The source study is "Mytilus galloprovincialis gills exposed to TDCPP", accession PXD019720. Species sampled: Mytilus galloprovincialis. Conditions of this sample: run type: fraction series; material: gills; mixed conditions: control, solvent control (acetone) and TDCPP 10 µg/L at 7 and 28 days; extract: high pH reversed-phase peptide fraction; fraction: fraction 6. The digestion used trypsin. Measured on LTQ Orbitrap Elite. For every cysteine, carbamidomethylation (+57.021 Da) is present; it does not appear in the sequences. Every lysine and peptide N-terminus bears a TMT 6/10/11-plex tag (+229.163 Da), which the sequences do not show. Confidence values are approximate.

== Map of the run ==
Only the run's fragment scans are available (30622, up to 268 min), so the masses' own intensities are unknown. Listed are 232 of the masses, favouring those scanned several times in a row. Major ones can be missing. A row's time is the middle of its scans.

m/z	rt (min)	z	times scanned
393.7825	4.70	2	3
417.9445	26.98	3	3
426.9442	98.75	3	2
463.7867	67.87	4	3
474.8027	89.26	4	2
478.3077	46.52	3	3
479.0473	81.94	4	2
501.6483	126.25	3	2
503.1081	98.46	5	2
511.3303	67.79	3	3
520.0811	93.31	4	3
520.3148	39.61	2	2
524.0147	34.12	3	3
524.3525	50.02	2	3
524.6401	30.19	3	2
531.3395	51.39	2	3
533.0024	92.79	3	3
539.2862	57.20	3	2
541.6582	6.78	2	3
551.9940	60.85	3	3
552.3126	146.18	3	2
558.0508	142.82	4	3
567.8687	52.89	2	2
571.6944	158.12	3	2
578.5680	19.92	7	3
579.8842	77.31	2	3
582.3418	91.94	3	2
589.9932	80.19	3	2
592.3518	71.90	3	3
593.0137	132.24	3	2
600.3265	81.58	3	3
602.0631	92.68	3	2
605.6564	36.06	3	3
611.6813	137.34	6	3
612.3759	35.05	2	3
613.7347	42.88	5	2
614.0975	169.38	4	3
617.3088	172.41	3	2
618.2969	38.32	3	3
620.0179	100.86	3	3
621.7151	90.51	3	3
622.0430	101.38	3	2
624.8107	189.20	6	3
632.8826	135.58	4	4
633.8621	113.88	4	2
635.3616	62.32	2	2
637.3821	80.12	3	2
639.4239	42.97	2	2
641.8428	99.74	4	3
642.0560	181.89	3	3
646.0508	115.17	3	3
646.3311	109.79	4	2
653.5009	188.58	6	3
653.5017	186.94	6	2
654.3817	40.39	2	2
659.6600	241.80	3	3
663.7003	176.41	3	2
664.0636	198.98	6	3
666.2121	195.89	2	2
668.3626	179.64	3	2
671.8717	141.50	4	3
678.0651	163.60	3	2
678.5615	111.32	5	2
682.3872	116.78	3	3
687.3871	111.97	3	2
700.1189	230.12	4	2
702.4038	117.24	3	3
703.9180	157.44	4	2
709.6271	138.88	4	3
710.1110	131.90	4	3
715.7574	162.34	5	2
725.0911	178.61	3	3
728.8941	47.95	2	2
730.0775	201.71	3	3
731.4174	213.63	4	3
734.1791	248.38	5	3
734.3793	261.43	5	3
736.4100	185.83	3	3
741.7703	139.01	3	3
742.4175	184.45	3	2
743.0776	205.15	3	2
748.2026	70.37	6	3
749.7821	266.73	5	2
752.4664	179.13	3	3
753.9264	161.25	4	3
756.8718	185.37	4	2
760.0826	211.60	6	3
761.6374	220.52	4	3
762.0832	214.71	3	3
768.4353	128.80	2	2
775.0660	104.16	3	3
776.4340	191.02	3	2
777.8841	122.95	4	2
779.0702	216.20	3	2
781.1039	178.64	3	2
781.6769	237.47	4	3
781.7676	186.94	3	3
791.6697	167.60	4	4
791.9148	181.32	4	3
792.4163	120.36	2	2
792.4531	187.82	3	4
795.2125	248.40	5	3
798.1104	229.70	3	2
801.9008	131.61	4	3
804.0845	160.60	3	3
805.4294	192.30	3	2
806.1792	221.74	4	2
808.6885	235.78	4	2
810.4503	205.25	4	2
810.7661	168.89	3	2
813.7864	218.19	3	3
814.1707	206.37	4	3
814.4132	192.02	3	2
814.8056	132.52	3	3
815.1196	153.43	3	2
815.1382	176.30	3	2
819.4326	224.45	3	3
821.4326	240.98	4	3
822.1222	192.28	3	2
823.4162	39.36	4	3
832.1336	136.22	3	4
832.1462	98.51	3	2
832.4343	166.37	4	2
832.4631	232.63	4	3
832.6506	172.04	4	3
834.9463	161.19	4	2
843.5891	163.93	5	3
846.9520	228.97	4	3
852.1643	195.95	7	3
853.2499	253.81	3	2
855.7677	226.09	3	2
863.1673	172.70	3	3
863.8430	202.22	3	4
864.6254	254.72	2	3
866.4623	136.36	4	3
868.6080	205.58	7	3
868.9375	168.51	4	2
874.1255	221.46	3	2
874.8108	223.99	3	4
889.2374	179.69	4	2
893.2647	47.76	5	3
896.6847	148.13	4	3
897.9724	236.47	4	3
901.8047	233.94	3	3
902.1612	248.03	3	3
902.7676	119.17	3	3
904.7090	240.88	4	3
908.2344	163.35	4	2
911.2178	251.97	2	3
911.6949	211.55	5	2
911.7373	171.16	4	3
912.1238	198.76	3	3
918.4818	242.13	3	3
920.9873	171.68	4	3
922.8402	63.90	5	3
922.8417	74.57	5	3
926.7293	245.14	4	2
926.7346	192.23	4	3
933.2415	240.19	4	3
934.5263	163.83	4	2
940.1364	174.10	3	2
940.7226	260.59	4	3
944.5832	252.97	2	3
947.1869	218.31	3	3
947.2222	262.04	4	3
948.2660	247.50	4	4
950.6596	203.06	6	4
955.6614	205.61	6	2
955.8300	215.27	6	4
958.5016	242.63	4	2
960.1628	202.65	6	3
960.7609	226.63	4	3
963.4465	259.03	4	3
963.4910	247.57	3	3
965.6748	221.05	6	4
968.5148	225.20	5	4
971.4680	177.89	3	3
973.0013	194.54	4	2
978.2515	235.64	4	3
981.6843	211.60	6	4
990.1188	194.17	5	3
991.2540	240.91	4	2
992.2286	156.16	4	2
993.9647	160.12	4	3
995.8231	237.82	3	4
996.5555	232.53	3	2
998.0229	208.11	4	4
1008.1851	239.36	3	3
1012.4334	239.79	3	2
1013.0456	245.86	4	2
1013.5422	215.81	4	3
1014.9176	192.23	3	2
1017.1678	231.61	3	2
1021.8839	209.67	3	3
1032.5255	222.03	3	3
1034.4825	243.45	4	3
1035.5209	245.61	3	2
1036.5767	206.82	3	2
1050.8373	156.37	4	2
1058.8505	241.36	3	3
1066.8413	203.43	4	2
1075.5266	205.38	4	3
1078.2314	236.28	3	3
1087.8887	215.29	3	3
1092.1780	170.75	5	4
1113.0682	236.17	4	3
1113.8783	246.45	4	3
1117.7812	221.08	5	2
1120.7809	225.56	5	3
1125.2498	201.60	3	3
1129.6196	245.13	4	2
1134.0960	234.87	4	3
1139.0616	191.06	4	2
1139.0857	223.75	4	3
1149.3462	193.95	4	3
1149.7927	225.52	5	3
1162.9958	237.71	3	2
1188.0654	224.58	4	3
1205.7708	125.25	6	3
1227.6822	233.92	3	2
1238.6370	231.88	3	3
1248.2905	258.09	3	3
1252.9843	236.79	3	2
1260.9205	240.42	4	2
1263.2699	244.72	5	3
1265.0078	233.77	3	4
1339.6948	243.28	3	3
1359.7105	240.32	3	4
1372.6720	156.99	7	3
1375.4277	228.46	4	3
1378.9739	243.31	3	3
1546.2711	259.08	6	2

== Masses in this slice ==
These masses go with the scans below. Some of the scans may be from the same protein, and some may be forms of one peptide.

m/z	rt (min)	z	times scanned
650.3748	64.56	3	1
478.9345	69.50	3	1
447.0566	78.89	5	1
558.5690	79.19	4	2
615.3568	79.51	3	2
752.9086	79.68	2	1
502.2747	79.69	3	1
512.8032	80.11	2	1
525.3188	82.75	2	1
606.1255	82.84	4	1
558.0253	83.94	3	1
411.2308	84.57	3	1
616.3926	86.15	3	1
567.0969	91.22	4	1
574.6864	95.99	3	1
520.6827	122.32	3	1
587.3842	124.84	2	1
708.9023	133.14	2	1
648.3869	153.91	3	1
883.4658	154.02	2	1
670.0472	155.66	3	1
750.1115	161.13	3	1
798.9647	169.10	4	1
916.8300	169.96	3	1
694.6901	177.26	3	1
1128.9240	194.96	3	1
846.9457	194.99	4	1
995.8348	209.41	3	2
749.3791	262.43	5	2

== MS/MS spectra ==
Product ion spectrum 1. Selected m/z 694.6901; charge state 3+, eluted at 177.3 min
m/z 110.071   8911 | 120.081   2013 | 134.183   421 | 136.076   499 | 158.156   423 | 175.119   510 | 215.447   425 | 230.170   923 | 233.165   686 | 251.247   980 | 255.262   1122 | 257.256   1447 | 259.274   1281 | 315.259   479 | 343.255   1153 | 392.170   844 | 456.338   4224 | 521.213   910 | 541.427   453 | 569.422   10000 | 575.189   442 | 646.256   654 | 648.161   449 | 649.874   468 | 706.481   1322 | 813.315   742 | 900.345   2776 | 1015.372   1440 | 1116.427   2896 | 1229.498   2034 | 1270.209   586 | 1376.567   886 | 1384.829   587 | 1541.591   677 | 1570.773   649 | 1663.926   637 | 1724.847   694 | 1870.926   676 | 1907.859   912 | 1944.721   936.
Leading candidate: ILLHFLTDSYEECGR
Confidence: 99%
Runners-up: none in contention
Protein: Mitochondria-eating protein (MGAL_10B062570, A0A8B6BF25)
Peaks accounted for:
- 110.071: imm. H
- 120.081: imm. F
- 136.076: imm. Y
- 175.119: y1
- 230.170: whole tag
- 315.259: a1
- 343.255: b1
- 392.170: y3
- 456.338: b2
- 521.213: y4
- 541.427: a3
- 569.422: b3
- 706.481: b4
- 813.315: y6
- 900.345: y7
- 1015.372: y8
- 1116.427: y9
- 1229.498: y10
- 1376.567: y11

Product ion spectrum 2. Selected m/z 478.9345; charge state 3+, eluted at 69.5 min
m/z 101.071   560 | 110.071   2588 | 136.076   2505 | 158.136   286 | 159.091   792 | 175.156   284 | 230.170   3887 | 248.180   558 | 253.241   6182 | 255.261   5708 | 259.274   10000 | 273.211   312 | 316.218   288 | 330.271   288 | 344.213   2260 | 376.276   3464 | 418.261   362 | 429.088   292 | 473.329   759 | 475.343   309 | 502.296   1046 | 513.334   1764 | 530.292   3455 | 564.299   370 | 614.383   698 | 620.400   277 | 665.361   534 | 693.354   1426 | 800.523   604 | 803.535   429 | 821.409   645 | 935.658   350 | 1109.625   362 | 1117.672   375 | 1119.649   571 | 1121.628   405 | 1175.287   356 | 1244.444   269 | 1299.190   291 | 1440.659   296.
Leading candidate: NWYQTHK
Confidence: 99%
Runners-up: none in contention
Protein: Cysteine dioxygenase (MGAL_10B022145, A0A8B6HPZ2)
Peaks accounted for:
- 101.071: imm. Q
- 110.071: imm. H
- 136.076: imm. Y
- 159.091: imm. W
- 230.170: whole tag
- 316.218: a1
- 344.213: b1
- 376.276: y1
- 502.296: a2
- 513.334: y2
- 530.292: b2
- 614.383: y3
- 665.361: a3
- 693.354: b3
- 821.409: b4

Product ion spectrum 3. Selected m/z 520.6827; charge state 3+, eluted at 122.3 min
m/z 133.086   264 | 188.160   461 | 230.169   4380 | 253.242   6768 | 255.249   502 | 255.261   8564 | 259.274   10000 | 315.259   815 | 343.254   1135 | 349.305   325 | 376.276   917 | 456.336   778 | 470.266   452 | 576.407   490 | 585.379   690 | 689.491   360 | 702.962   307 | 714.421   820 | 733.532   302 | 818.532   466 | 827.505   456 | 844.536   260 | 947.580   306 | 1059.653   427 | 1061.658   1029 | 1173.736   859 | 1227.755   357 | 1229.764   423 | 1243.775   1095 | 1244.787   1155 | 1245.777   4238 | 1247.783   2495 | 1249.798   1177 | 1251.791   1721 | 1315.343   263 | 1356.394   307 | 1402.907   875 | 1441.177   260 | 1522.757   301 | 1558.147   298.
Leading candidate: LLEELKK
Confidence: 65%
Runners-up: LLEEIKK (confidence 20%); another sequence or form (confidence 15%)
The I/L forms fit the peaks equally well.
Protein: Uncharacterized protein (MGAL_10B083560, A0A8B6CHE2)
Fragments explained for the first candidate:
- 230.169: whole tag
- 315.259: a1
- 343.254: b1
- 376.276: y1
- 456.336: b2
- 585.379: b3
- 714.421: b4
- 733.532: y2
- 827.505: b5

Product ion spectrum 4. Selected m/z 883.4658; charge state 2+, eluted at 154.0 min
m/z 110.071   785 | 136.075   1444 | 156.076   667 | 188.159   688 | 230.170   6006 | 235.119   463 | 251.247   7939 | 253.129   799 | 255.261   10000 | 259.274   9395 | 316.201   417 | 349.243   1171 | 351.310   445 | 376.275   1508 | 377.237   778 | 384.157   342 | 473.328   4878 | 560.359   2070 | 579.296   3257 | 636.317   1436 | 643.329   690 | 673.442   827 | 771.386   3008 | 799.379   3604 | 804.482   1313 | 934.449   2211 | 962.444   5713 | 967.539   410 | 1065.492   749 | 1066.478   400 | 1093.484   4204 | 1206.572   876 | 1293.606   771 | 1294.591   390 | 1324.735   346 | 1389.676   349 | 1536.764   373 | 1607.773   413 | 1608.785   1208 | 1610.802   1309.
Leading candidate: FSDGYYMLSPK
Confidence: 99%
Runners-up: none in contention
Protein: Uncharacterized protein (MGAL_10B026612, A0A8B6GEI5)
Peaks accounted for:
- 136.075: imm. Y
- 230.170: whole tag
- 349.243: a1
- 376.275: y1
- 377.237: b1
- 384.157: internal GYY
- 473.328: y2
- 560.359: y3
- 579.296: b3
- 636.317: b4
- 673.442: y4
- 771.386: a5
- 799.379: b5
- 804.482: y5
- 934.449: a6
- 962.444: b6
- 967.539: y6
- 1065.492: a7
- 1093.484: b7
- 1206.572: b8
- 1293.606: b9

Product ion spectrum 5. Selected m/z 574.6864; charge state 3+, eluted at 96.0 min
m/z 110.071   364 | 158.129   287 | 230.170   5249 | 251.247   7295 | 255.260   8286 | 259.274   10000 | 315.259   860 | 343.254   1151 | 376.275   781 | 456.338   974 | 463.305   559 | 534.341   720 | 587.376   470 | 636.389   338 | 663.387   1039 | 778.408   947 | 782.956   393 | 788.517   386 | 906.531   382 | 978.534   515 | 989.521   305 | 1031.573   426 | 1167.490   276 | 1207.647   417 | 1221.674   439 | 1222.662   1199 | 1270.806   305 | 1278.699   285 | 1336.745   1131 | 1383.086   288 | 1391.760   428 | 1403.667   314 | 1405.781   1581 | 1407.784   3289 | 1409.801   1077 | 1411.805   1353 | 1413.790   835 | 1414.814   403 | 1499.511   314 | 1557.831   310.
Leading candidate: ILMKDEASK
Confidence: 90%
Runners-up: none in contention
Protein: CYRIA/CYRIB Rac1 binding domain-containing protein (MGAL_10B050588, A0A8B6FTK4)
Peaks accounted for:
- 230.170: whole tag
- 315.259: a1
- 343.254: b1
- 376.275: y1
- 456.338: b2
- 463.305: y2
- 534.341: y3
- 587.376: b3
- 663.387: y4
- 778.408: y5

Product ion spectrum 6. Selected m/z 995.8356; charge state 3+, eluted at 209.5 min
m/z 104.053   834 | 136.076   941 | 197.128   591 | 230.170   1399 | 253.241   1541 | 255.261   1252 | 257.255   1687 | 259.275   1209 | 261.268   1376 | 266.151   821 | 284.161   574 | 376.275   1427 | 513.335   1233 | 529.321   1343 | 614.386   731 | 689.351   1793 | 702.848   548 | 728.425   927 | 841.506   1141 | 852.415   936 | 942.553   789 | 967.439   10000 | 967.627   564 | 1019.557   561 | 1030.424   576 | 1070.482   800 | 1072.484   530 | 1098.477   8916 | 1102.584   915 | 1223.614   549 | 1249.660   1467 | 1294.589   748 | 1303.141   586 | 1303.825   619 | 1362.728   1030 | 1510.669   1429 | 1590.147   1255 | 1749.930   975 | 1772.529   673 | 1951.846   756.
Leading candidate: IADCYDMPVSEILFCTLNTHK
Confidence: 99%
Runners-up: none in contention
Protein: PDZ domain-containing protein GIPC (MGAL_10B080957, A0A8B6EDJ9)
Peaks accounted for:
- 104.053: imm. M
- 136.076: imm. Y
- 197.128: internal PV
- 230.170: whole tag
- 266.151: internal PVS-18
- 284.161: internal PVS
- 376.275: y1
- 513.335: y2
- 529.321: b3
- 614.386: y3
- 689.351: b4
- 728.425: y4
- 841.506: y5
- 852.415: b5
- 942.553: y6
- 967.439: b6
- 1070.482: a7
- 1098.477: b7
- 1102.584: y7
- 1249.660: y8
- 1294.589: b9
- 1362.728: y9
- 1510.669: b11

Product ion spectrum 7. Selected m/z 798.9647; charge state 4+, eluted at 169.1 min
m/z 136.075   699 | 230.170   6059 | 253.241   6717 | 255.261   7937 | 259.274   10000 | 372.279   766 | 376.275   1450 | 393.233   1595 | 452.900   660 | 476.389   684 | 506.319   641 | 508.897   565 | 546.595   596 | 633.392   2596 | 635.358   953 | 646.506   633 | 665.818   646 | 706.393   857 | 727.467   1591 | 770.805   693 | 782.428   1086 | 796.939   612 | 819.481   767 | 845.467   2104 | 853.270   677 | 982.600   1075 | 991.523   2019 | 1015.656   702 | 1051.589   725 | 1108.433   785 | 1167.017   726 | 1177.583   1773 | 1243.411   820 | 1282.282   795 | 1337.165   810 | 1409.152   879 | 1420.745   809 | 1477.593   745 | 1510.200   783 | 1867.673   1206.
Leading candidate: YLEALGDADKTIEIKPDWAK
Confidence: 99%
Runners-up: none in contention
Protein: Stress-induced-phosphoprotein 1 (MGAL_10B006565, A0A8B6HJH3)
Peaks accounted for:
- 136.075: imm. Y
- 230.170: whole tag
- 376.275: y1
- 393.233: b1
- 506.319: b2
- 633.392: y3
- 635.358: b3
- 706.393: b4
- 819.481: b5
- 845.467: y5
- 991.523: b7
- 1177.583: b9

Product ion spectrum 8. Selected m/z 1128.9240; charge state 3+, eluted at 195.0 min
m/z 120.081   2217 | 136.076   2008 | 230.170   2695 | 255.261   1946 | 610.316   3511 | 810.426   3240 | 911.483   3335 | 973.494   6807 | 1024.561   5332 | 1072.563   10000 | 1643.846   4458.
Leading candidate: HQDVTYVPEPSFLTEFQILHFNPQLR
Confidence: 60%
Runners-up: another sequence or form (confidence 40%)
Protein: Cilia- and flagella-associated protein 161 (MGAL_10B009340, A0A8B6F3H7), if the peptide is right
Peaks accounted for:
- 120.081: imm. F
- 136.076: imm. Y
- 230.170: whole tag
- 610.316: b3
- 810.426: b5
- 911.483: y7
- 973.494: b6
- 1024.561: y8
- 1072.563: b7

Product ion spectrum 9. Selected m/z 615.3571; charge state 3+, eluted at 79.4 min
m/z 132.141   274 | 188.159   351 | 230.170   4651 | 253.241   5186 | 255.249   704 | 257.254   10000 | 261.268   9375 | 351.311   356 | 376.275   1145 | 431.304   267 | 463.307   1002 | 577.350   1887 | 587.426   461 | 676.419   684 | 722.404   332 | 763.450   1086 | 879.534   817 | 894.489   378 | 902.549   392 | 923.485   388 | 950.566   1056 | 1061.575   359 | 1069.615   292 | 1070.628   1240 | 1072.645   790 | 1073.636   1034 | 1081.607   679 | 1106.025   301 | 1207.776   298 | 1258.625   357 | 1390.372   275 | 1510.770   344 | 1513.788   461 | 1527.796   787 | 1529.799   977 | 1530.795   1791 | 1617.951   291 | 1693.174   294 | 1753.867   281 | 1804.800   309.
Leading candidate: KYEAMSVNSK
Confidence: 99%
Runners-up: none in contention
Protein: Cysteine dioxygenase (MGAL_10B022145, A0A8B6HPZ2)
Peaks accounted for:
- 230.170: whole tag
- 376.275: y1
- 463.307: y2
- 577.350: y3
- 587.426: b1
- 676.419: y4
- 763.450: y5
- 879.534: b3
- 894.489: y6
- 950.566: b4
- 1081.607: b5

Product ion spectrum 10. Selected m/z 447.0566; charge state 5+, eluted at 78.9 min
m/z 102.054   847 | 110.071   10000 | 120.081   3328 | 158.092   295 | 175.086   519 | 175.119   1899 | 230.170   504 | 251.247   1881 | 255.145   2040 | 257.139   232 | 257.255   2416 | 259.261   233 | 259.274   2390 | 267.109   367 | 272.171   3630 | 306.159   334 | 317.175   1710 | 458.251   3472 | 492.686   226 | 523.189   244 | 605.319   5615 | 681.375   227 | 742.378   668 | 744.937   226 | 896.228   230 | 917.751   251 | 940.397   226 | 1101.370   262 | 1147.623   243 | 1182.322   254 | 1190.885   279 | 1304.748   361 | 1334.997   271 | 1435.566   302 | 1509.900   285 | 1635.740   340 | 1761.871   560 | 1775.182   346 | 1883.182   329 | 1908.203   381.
Leading candidate: KKDATEEHFWPR
Confidence: 90%
Runners-up: none in contention
Protein: Cytosolic prostaglandin-E synthase (MGAL_10B034793, A0A8B6CE94)
Peaks accounted for:
- 102.054: imm. E
- 110.071: imm. H
- 120.081: imm. F
- 158.092: y1-17
- 175.119: y1
- 230.170: whole tag
- 255.145: y2-17
- 267.109: internal EH
- 272.171: y2
- 458.251: y3
- 605.319: y4
- 742.378: y5

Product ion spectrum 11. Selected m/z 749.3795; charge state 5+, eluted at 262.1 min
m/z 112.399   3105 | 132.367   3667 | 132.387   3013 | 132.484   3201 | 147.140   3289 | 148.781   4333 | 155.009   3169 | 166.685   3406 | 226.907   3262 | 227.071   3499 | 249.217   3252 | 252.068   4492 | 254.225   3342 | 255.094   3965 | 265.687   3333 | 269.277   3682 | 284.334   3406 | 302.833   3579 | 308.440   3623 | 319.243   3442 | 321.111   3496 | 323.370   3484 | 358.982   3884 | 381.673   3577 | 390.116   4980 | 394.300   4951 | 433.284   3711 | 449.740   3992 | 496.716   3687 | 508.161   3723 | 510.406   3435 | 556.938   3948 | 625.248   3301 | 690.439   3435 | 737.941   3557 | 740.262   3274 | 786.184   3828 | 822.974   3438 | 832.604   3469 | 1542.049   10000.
Leading candidate: no confident match

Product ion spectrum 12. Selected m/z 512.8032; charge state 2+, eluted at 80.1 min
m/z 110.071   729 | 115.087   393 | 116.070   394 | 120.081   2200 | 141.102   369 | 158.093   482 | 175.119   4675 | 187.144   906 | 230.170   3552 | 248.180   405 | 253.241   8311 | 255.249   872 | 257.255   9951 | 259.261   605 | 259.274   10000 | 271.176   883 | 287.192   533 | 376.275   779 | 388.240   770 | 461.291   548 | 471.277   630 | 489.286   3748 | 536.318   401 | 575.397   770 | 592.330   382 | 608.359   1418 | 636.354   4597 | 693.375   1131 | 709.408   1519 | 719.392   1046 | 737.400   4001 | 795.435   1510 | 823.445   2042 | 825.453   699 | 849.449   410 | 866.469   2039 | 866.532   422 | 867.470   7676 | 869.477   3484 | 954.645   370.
Leading candidate: GTTFTIR
Confidence: 99%
Runners-up: none in contention
Protein: PDZ domain-containing protein GIPC (MGAL_10B080957, A0A8B6EDJ9)
Peaks accounted for:
- 120.081: imm. F
- 158.093: y1-17
- 175.119: y1
- 230.170: whole tag
- 271.176: y2-17
- 287.192: b1
- 388.240: b2
- 461.291: a3
- 471.277: b3-18
- 489.286: b3
- 536.318: y4
- 608.359: a4
- 636.354: b4
- 709.408: a5
- 719.392: b5-18
- 737.400: b5

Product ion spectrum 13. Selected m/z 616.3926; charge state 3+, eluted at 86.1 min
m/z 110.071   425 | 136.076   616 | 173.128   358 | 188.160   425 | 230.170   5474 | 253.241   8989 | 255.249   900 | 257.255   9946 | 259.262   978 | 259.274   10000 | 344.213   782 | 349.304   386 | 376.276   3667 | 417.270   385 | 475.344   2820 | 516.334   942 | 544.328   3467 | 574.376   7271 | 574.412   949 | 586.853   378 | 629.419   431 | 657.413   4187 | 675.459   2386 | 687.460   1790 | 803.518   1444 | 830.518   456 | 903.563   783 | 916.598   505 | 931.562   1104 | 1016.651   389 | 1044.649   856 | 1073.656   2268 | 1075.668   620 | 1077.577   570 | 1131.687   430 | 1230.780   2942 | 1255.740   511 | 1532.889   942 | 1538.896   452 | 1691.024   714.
Leading candidate: KENTLQTVVK
Confidence: 99%
Runners-up: none in contention
Protein: Mitochondria-eating protein (MGAL_10B062570, A0A8B6BF25)
Peaks accounted for:
- 230.170: whole tag
- 376.276: y1
- 475.344: y2
- 574.412: y3
- 586.853: b6^2
- 675.459: y4
- 803.518: y5
- 830.518: b3
- 903.563: a4
- 916.598: y6
- 931.562: b4
- 1016.651: a5
- 1044.649: b5
- 1131.687: y8
- 1255.740: b7-18
Probable second peptide in the scan: NTVIPTK, 2+, precursor 615.89. Ions: b3 544.328, y3 574.376, b4 657.413, y4 687.460

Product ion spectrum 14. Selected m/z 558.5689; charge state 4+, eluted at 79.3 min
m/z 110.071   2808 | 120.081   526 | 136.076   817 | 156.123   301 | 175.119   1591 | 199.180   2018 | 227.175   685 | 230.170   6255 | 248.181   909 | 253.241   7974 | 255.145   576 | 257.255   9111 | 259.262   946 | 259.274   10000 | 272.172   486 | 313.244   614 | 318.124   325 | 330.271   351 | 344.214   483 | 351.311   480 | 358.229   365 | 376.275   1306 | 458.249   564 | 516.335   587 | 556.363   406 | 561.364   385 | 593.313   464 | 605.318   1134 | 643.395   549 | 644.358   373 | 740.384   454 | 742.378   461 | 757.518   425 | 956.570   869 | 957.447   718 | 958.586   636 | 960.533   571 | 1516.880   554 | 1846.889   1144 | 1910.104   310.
The same neutral mass as scan 10, at another charge and at about the same time. The peaks in common include that scan's y1, y2, y3, y4 and y5.
Leading candidate: KKDATEEHFWPR
Confidence: 90%
Runners-up: none in contention
Protein: Cytosolic prostaglandin-E synthase (MGAL_10B034793, A0A8B6CE94)
Peaks accounted for:
- 110.071: imm. H
- 120.081: imm. F
- 175.119: y1
- 230.170: whole tag
- 255.145: y2-17
- 272.172: y2
- 458.249: y3
- 605.318: y4
- 742.378: y5

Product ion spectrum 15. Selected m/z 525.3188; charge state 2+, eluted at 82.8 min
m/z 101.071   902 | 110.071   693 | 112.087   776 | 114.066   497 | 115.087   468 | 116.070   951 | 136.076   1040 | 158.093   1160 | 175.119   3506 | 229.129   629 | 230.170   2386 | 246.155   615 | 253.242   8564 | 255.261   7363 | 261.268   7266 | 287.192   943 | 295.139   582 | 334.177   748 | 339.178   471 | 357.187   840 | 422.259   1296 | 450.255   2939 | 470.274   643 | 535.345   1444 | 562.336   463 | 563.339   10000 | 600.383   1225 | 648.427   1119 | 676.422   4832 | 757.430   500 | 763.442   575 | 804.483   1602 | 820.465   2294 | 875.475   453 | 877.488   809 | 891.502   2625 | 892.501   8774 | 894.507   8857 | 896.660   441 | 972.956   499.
Leading candidate: GYLIQAR
Confidence: 99%
Runners-up: none in contention
Protein: Reelin domain-containing protein (AM593_03219, A0A3L5TUU4)
Peaks accounted for:
- 101.071: imm. Q
- 112.087: imm. R-17
- 136.076: imm. Y
- 158.093: y1-17
- 175.119: y1
- 229.129: y2-17
- 230.170: whole tag
- 246.155: y2
- 287.192: b1
- 357.187: y3-17
- 422.259: a2
- 450.255: b2
- 470.274: y4-17
- 535.345: a3
- 563.339: b3
- 600.383: y5
- 648.427: a4
- 676.422: b4
- 763.442: y6
- 804.483: b5

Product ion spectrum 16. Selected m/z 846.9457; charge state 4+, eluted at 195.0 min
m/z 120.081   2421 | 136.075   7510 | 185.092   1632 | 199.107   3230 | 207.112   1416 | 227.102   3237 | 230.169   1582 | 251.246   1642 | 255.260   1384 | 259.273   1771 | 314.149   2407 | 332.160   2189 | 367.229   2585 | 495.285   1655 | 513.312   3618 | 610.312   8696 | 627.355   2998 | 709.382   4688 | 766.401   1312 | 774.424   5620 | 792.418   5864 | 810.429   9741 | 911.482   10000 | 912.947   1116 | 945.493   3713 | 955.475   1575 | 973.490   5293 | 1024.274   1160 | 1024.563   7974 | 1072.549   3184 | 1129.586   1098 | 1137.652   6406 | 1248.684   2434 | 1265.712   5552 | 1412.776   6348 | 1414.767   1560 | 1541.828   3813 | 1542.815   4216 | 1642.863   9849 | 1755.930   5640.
Leading candidate: HQDVTYVPEPSFLTEFQILHFNPQLR
Confidence: 99%
Runners-up: none in contention
Protein: Cilia- and flagella-associated protein 161 (MGAL_10B009340, A0A8B6F3H7)
Peaks accounted for:
- 120.081: imm. F
- 136.075: imm. Y
- 185.092: internal PS
- 199.107: internal PE-28
- 227.102: internal PE
- 230.169: whole tag
- 314.149: internal PSF-18
- 332.160: internal PSF
- 367.229: b1
- 495.285: b2
- 513.312: y4
- 610.312: b3
- 627.355: y5
- 709.382: b4
- 774.424: y6
- 792.418: b5-18
- 810.429: b5
- 911.482: y7
- 945.493: a6
- 955.475: b6-18
- 973.490: b6
- 1024.563: y8
- 1072.549: b7
- 1137.652: y9
- 1248.684: y10-17
- 1265.712: y10
- 1412.776: y11
- 1541.828: y12
- 1642.863: y13

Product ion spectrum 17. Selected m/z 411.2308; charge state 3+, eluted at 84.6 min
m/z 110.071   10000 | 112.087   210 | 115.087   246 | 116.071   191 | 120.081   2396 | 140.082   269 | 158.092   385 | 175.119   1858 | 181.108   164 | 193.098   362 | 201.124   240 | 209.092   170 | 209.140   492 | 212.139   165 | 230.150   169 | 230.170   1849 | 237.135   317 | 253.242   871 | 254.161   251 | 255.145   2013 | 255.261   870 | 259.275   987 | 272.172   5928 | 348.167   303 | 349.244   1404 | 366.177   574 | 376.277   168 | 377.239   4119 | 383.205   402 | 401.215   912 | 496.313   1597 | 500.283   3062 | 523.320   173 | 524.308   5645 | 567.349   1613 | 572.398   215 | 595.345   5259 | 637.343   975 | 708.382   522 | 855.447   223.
Leading candidate: FFAHVEPR
Confidence: 99%
Runners-up: none in contention
Protein: Cilia- and flagella-associated protein 161 (MGAL_10B009340, A0A8B6F3H7)
Peaks accounted for:
- 110.071: imm. H
- 112.087: imm. R-17
- 120.081: imm. F
- 158.092: y1-17
- 175.119: y1
- 209.140: internal HV-28
- 230.170: whole tag
- 237.135: internal HV
- 254.161: y2-18
- 255.145: y2-17
- 272.172: y2
- 348.167: internal HVE-18
- 349.244: a1
- 366.177: internal HVE
- 377.239: b1
- 383.205: y3-18
- 401.215: y3
- 496.313: a2
- 500.283: y4
- 524.308: b2
- 567.349: a3
- 595.345: b3
- 637.343: y5
- 708.382: y6
- 855.447: y7

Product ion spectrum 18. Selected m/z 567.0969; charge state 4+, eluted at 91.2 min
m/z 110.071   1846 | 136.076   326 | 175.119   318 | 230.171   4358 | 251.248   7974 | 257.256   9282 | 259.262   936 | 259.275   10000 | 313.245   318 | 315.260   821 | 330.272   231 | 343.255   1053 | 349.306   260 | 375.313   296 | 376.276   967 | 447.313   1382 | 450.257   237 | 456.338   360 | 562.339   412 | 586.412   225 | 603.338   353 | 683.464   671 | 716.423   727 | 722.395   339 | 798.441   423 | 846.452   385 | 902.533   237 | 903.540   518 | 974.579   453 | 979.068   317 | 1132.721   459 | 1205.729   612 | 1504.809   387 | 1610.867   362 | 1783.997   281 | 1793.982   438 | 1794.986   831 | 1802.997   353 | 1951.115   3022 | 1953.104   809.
Relative to scan 5, this peptide measures about 543.32 Da heavier. Shared peaks include scan 5's b1, b2 and y1.
Leading candidate: ILMKDEASKDAK
Confidence: 90%
Runners-up: none in contention
Protein: CYRIA/CYRIB Rac1 binding domain-containing protein (MGAL_10B050588, A0A8B6FTK4)
Peaks accounted for:
- 230.171: whole tag
- 315.260: a1
- 343.255: b1
- 376.276: y1
- 447.313: y2
- 456.338: b2
- 562.339: y3

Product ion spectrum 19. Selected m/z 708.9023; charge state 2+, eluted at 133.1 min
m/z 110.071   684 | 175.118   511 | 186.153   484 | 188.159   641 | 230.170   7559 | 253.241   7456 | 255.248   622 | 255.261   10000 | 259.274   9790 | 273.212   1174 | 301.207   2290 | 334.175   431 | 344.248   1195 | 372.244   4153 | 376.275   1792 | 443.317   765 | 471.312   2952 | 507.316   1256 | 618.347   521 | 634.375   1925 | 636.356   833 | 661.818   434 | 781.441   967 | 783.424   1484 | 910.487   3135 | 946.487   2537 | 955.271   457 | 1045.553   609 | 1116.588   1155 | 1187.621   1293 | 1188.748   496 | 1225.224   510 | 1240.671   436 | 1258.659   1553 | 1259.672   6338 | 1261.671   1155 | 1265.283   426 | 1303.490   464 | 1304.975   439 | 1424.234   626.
Leading candidate: AAVYFEMK
Confidence: 99%
Runners-up: none in contention
Protein: Stress-induced-phosphoprotein 1 (MGAL_10B006565, A0A8B6HJH3)
Peaks accounted for:
- 230.170: whole tag
- 273.212: a1
- 301.207: b1
- 334.175: internal AVY
- 344.248: a2
- 372.244: b2
- 376.275: y1
- 443.317: a3
- 471.312: b3
- 507.316: y2
- 618.347: y3-18
- 634.375: b4
- 636.356: y3
- 781.441: b5
- 783.424: y4
- 910.487: b6
- 946.487: y5
- 1045.553: y6
- 1116.588: y7

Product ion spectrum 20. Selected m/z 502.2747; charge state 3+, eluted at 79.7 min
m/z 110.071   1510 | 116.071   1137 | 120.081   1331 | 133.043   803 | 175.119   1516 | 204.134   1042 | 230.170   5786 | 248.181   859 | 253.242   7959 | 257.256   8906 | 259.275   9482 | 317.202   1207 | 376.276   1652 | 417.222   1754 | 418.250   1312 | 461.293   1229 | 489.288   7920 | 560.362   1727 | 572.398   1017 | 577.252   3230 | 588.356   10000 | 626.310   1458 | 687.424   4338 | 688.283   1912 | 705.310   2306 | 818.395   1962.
Leading candidate: STAVVLQCAGNR
Confidence: 99%
Runners-up: none in contention
Protein: Sulfite oxidase (MGAL_10B073929, A0A8B6CNQ4)
Peaks accounted for:
- 133.043: imm. C(cam)
- 175.119: y1
- 230.170: whole tag
- 317.202: b1
- 417.222: y4
- 418.250: b2
- 461.293: a3
- 489.288: b3
- 560.362: a4
- 577.252: y5
- 588.356: b4
- 687.424: b5
- 688.283: y6-17
- 705.310: y6
- 818.395: y7

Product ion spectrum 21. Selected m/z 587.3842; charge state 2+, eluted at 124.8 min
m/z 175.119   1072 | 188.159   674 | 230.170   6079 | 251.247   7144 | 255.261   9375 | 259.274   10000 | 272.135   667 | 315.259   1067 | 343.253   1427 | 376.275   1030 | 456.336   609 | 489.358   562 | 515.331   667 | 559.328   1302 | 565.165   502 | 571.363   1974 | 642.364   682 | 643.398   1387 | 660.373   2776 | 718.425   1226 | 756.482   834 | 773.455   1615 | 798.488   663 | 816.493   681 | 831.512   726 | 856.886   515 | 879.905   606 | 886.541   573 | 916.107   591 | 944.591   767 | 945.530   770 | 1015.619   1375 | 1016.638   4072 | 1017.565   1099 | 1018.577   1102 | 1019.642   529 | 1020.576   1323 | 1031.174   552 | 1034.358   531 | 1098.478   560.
Leading candidate: unknown
Some peaks fit a peptide that may have been co-isolated: SLETLLNR, 2+, precursor 587.85. Ions: y1 175.119, y4 515.331, b3 559.328, b4 660.373, b5 773.455, b6 886.541

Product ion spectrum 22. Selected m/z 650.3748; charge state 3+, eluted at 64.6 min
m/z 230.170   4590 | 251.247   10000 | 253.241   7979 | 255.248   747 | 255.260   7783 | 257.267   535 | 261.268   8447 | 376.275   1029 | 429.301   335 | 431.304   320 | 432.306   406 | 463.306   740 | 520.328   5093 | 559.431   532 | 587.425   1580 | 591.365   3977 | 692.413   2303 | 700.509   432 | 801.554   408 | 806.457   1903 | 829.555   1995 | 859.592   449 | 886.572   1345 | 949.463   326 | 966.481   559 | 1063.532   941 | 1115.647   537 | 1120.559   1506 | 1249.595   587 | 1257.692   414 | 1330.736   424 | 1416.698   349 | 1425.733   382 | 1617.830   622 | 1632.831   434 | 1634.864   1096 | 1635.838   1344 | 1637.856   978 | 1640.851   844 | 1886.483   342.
Leading candidate: KIEGPCNTAGSK
Confidence: 99%
Runners-up: none in contention
Protein: Cilia- and flagella-associated protein 161 (MGAL_10B009340, A0A8B6F3H7)
Peaks accounted for:
- 230.170: whole tag
- 376.275: y1
- 463.306: y2
- 520.328: y3
- 559.431: a1
- 587.425: b1
- 591.365: y4
- 692.413: y5
- 700.509: b2
- 801.554: a3
- 806.457: y6
- 829.555: b3
- 886.572: b4
- 949.463: y7-17
- 966.481: y7
- 1063.532: y8
- 1120.559: y9
- 1249.595: y10
- 1257.692: b7

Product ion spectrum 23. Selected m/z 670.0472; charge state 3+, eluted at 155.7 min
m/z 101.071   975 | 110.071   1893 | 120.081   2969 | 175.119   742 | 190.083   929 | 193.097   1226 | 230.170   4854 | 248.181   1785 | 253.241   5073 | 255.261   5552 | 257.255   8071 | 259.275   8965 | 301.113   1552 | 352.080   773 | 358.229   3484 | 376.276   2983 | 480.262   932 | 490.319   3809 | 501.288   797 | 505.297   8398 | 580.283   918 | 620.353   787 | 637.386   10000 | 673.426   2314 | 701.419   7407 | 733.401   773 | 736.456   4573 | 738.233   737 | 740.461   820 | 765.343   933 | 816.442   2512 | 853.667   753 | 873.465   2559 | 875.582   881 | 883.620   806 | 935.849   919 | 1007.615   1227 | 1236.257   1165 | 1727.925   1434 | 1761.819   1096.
Leading candidate: QFPVN(+0.98)GQGTLVFNK
Confidence: 90%
Runners-up: none in contention
Protein: Cysteine dioxygenase (MGAL_10B022145, A0A8B6HPZ2)
Peaks accounted for:
- 101.071: imm. Q
- 120.081: imm. F
- 230.170: whole tag
- 301.113: internal N(+0.98)GQ
- 358.229: b1
- 376.276: y1
- 490.319: y2
- 505.297: b2
- 637.386: y3
- 673.426: a4
- 701.419: b4
- 736.456: y4
- 816.442: b5
- 873.465: b6
- 1007.615: y7

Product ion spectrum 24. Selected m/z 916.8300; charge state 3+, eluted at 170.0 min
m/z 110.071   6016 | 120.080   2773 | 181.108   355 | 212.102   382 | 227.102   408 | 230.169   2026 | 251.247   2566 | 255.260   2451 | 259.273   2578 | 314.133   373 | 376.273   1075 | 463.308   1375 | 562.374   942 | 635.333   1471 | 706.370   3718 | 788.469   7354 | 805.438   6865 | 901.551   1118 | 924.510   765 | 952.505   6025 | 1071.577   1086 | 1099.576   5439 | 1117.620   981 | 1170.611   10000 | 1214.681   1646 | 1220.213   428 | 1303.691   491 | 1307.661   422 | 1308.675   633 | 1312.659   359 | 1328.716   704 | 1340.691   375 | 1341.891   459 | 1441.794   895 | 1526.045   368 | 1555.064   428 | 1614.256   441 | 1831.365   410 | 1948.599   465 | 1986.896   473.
Leading candidate: YNQAVFFAHLNPSELPEVSK
Confidence: 99%
Runners-up: none in contention
Protein: Uncharacterized protein (MGAL_10B026612, A0A8B6GEI5)
Peaks accounted for:
- 110.071: imm. H
- 120.080: imm. F
- 212.102: internal NP
- 227.102: internal PE
- 230.169: whole tag
- 314.133: internal PSE
- 376.273: y1
- 463.308: y2
- 562.374: y3
- 635.333: b3
- 706.370: b4
- 788.469: y5
- 805.438: b5
- 901.551: y6
- 924.510: a6
- 952.505: b6
- 1071.577: a7
- 1099.576: b7
- 1117.620: y8
- 1170.611: b8
- 1214.681: y9
- 1307.661: b9
- 1308.675: b9+i
- 1328.716: y10
- 1441.794: y11

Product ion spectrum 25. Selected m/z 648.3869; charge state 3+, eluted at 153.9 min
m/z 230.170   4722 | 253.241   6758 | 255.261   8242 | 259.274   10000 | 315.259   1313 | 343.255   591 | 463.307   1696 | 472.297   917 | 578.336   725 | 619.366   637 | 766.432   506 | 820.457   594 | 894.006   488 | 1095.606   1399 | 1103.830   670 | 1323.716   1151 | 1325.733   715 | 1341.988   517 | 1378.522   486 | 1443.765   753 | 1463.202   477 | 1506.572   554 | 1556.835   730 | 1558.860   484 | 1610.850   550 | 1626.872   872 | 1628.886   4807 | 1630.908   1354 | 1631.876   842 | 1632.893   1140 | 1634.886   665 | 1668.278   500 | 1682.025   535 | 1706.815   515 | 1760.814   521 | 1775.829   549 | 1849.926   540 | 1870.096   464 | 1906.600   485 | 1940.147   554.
Leading candidate: IEFFKEIDSK
Confidence: 90%
Runners-up: none in contention
Protein: Cytosolic prostaglandin-E synthase (MGAL_10B034793, A0A8B6CE94)
Peaks accounted for:
- 230.170: whole tag
- 315.259: a1
- 343.255: b1
- 463.307: y2
- 472.297: b2
- 578.336: y3
- 619.366: b3
- 766.432: b4
- 820.457: y5

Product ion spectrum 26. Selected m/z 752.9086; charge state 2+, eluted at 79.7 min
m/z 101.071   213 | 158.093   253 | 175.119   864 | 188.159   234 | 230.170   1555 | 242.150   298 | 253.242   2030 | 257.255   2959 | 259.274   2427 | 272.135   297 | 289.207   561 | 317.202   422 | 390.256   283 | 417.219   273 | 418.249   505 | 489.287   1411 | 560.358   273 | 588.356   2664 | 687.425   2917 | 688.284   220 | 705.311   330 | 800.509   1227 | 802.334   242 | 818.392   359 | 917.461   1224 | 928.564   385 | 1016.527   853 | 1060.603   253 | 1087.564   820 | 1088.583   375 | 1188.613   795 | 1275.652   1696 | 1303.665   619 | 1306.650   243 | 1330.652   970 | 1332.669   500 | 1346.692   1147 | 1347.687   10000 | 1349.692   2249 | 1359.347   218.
The same neutral mass as scan 20, in a different charge state and at about the same time. The peaks in common include that scan's b2, b3, b4, b5, y1, y4, y6 and y7.
Leading candidate: STAVVLQCAGNR
Confidence: 99%
Runners-up: none in contention
Protein: Sulfite oxidase (MGAL_10B073929, A0A8B6CNQ4)
Peaks accounted for:
- 101.071: imm. Q
- 158.093: y1-17
- 175.119: y1
- 230.170: whole tag
- 272.135: y2-17
- 289.207: a1
- 317.202: b1
- 390.256: a2
- 417.219: y4
- 418.249: b2
- 489.287: b3
- 560.358: a4
- 588.356: b4
- 687.425: b5
- 688.284: y6-17
- 705.311: y6
- 800.509: b6
- 818.392: y7
- 917.461: y8
- 928.564: b7
- 1016.527: y9
- 1087.564: y10
- 1188.613: y11

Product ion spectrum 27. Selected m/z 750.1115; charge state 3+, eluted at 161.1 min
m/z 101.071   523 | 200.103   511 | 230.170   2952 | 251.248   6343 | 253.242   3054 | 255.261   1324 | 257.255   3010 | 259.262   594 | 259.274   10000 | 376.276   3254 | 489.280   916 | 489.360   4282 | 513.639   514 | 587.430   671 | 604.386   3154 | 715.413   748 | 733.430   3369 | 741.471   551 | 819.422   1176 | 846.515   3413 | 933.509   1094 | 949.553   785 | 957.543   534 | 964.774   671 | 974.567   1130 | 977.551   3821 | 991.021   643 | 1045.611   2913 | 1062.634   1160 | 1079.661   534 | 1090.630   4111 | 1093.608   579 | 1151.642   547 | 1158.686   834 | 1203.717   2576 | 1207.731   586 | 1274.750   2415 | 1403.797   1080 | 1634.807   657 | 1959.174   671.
Leading candidate: KCTELIAQLEDLK
Confidence: 99%
Runners-up: none in contention
Protein: Uncharacterized protein (MGAL_10B079030, A0A8B6FLN9)
Peaks accounted for:
- 101.071: imm. Q
- 200.103: internal AQ
- 230.170: whole tag
- 376.276: y1
- 489.280: b4^2
- 489.360: y2
- 587.430: b1
- 604.386: y3
- 715.413: y4-18
- 733.430: y4
- 846.515: y5
- 949.553: a4
- 957.543: y6-17
- 974.567: y6
- 977.551: b4
- 1045.611: y7
- 1062.634: a5
- 1090.630: b5
- 1158.686: y8
- 1203.717: b6
- 1274.750: b7

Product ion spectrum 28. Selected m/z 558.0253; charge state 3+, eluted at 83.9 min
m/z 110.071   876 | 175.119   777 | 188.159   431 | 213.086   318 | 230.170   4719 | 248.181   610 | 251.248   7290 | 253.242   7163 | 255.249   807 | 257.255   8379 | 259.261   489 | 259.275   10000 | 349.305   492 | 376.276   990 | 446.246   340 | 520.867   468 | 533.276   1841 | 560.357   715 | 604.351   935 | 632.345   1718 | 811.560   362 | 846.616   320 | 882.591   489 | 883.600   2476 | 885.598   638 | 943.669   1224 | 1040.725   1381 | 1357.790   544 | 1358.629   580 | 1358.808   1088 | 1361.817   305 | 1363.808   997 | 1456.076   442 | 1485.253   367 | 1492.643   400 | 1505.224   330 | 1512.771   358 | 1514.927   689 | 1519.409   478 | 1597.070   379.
Leading candidate: SESVPPLKK
Confidence: 90%
Runners-up: none in contention
Protein: DNA-repair protein XRCC1 (MGAL_10B029532, A0A8B6CU36)
Peaks accounted for:
- 230.170: whole tag
- 376.276: y1
- 446.246: b2
- 520.867: y5^2
- 533.276: b3
- 604.351: a4
- 632.345: b4
- 846.616: y3
- 943.669: y4
- 1040.725: y5

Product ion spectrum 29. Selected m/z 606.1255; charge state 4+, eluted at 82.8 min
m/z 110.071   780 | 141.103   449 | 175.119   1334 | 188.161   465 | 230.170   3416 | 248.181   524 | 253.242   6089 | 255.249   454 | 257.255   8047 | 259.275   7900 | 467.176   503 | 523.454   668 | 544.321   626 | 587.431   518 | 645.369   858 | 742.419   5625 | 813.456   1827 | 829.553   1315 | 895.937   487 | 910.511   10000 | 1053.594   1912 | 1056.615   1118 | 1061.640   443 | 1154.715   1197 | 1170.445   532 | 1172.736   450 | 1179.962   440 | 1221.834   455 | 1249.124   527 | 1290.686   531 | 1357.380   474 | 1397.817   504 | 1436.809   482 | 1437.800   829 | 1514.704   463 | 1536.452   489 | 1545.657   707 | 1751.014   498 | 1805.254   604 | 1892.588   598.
Leading candidate: KIEPVEKPAPTGAAAVR
Confidence: 99%
Runners-up: none in contention
Protein: DNA-repair protein XRCC1 (MGAL_10B029532, A0A8B6CU36)
Peaks accounted for:
- 175.119: y1
- 230.170: whole tag
- 544.321: y6
- 587.431: b1
- 645.369: y7
- 742.419: y8
- 813.456: y9
- 829.553: b3
- 910.511: y10
- 1154.715: b6

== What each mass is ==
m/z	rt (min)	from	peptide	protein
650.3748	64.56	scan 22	KIEGPCNTAGSK	Cilia- and flagella-associated protein 161 (A0A8B6F3H7)
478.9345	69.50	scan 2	NWYQTHK	Cysteine dioxygenase (A0A8B6HPZ2)
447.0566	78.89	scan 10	KKDATEEHFWPR	Cytosolic prostaglandin-E synthase (A0A8B6CE94)
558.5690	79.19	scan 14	KKDATEEHFWPR	Cytosolic prostaglandin-E synthase (A0A8B6CE94)
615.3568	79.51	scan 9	KYEAMSVNSK	Cysteine dioxygenase (A0A8B6HPZ2)
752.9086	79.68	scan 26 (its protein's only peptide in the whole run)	STAVVLQCAGNR	Sulfite oxidase (A0A8B6CNQ4) (rests on one peptide)
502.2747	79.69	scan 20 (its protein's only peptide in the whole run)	STAVVLQCAGNR	Sulfite oxidase (A0A8B6CNQ4) (rests on one peptide)
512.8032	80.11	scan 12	GTTFTIR	PDZ domain-containing protein GIPC (A0A8B6EDJ9)
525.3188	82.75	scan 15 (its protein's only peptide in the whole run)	GYLIQAR	Reelin domain-containing protein (A0A3L5TUU4) (rests on one peptide)
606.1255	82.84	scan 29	KIEPVEKPAPTGAAAVR	DNA-repair protein XRCC1 (A0A8B6CU36)
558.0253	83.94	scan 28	SESVPPLKK	DNA-repair protein XRCC1 (A0A8B6CU36)
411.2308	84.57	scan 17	FFAHVEPR	Cilia- and flagella-associated protein 161 (A0A8B6F3H7)
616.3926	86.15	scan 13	KENTLQTVVK	Mitochondria-eating protein (A0A8B6BF25)
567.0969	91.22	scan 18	ILMKDEASKDAK	CYRIA/CYRIB Rac1 binding domain-containing protein (A0A8B6FTK4)
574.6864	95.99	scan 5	ILMKDEASK	CYRIA/CYRIB Rac1 binding domain-containing protein (A0A8B6FTK4)
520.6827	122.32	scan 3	LLEELKK (I or L uncertain)	Uncharacterized protein (A0A8B6CHE2)
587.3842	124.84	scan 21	not assigned	-
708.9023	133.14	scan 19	AAVYFEMK	Stress-induced-phosphoprotein 1 (A0A8B6HJH3)
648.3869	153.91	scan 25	IEFFKEIDSK	Cytosolic prostaglandin-E synthase (A0A8B6CE94)
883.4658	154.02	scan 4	FSDGYYMLSPK	Uncharacterized protein (A0A8B6GEI5)
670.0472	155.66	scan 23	QFPVN(+0.98)GQGTLVFNK	Cysteine dioxygenase (A0A8B6HPZ2)
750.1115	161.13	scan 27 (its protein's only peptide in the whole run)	KCTELIAQLEDLK	Uncharacterized protein (A0A8B6FLN9) (rests on one peptide)
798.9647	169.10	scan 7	YLEALGDADKTIEIKPDWAK	Stress-induced-phosphoprotein 1 (A0A8B6HJH3)
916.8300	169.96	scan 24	YNQAVFFAHLNPSELPEVSK	Uncharacterized protein (A0A8B6GEI5)
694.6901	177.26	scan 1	ILLHFLTDSYEECGR	Mitochondria-eating protein (A0A8B6BF25)
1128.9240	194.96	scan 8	HQDVTYVPEPSFLTEFQILHFNPQLR (uncertain)	Cilia- and flagella-associated protein 161 (A0A8B6F3H7), if the peptide is right
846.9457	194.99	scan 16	HQDVTYVPEPSFLTEFQILHFNPQLR	Cilia- and flagella-associated protein 161 (A0A8B6F3H7)
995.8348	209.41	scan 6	IADCYDMPVSEILFCTLNTHK	PDZ domain-containing protein GIPC (A0A8B6EDJ9)
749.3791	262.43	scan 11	not assigned	-

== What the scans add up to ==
- Scans 1 and 13: 2 peptides of Mitochondria-eating protein (MGAL_10B062570, A0A8B6BF25). These scans cover residues 309-318 and 400-414 of its 571 residues.
- Scans 2, 9 and 23: 3 peptides of Cysteine dioxygenase (MGAL_10B022145, A0A8B6HPZ2). These scans cover residues 31-44, 162-171 and 359-365 of its 429 residues.
- Scans 4 and 24: 2 peptides of Uncharacterized protein (MGAL_10B026612, A0A8B6GEI5). These scans cover residues 281-300 and 406-416 of its 449 residues.
- Scans 5 and 18: 2 peptides of CYRIA/CYRIB Rac1 binding domain-containing protein (MGAL_10B050588, A0A8B6FTK4). These scans cover residues 7-18 of its 327 residues.
- Scans 6 and 12: 2 peptides of PDZ domain-containing protein GIPC (MGAL_10B080957, A0A8B6EDJ9). These scans cover residues 93-113 and 211-217 of its 350 residues.
- Scans 7 and 19: 2 peptides of Stress-induced-phosphoprotein 1 (MGAL_10B006565, A0A8B6HJH3). These scans cover residues 59-78 and 283-290 of its 557 residues.
- Scans 10, 14 and 25: 2 peptides of Cytosolic prostaglandin-E synthase (MGAL_10B034793, A0A8B6CE94). These scans cover residues 74-83 and 100-111 of its 192 residues.
- Scans 16, 17 and 22: 3 peptides of Cilia- and flagella-associated protein 161 (MGAL_10B009340, A0A8B6F3H7). These scans cover residues 83-90, 109-120 and 180-205 of its 293 residues. Scan 8 may belong here too.
- Scans 28 and 29: 2 peptides of DNA-repair protein XRCC1 (MGAL_10B029532, A0A8B6CU36). These scans cover residues 148-164 and 229-237 of its 562 residues.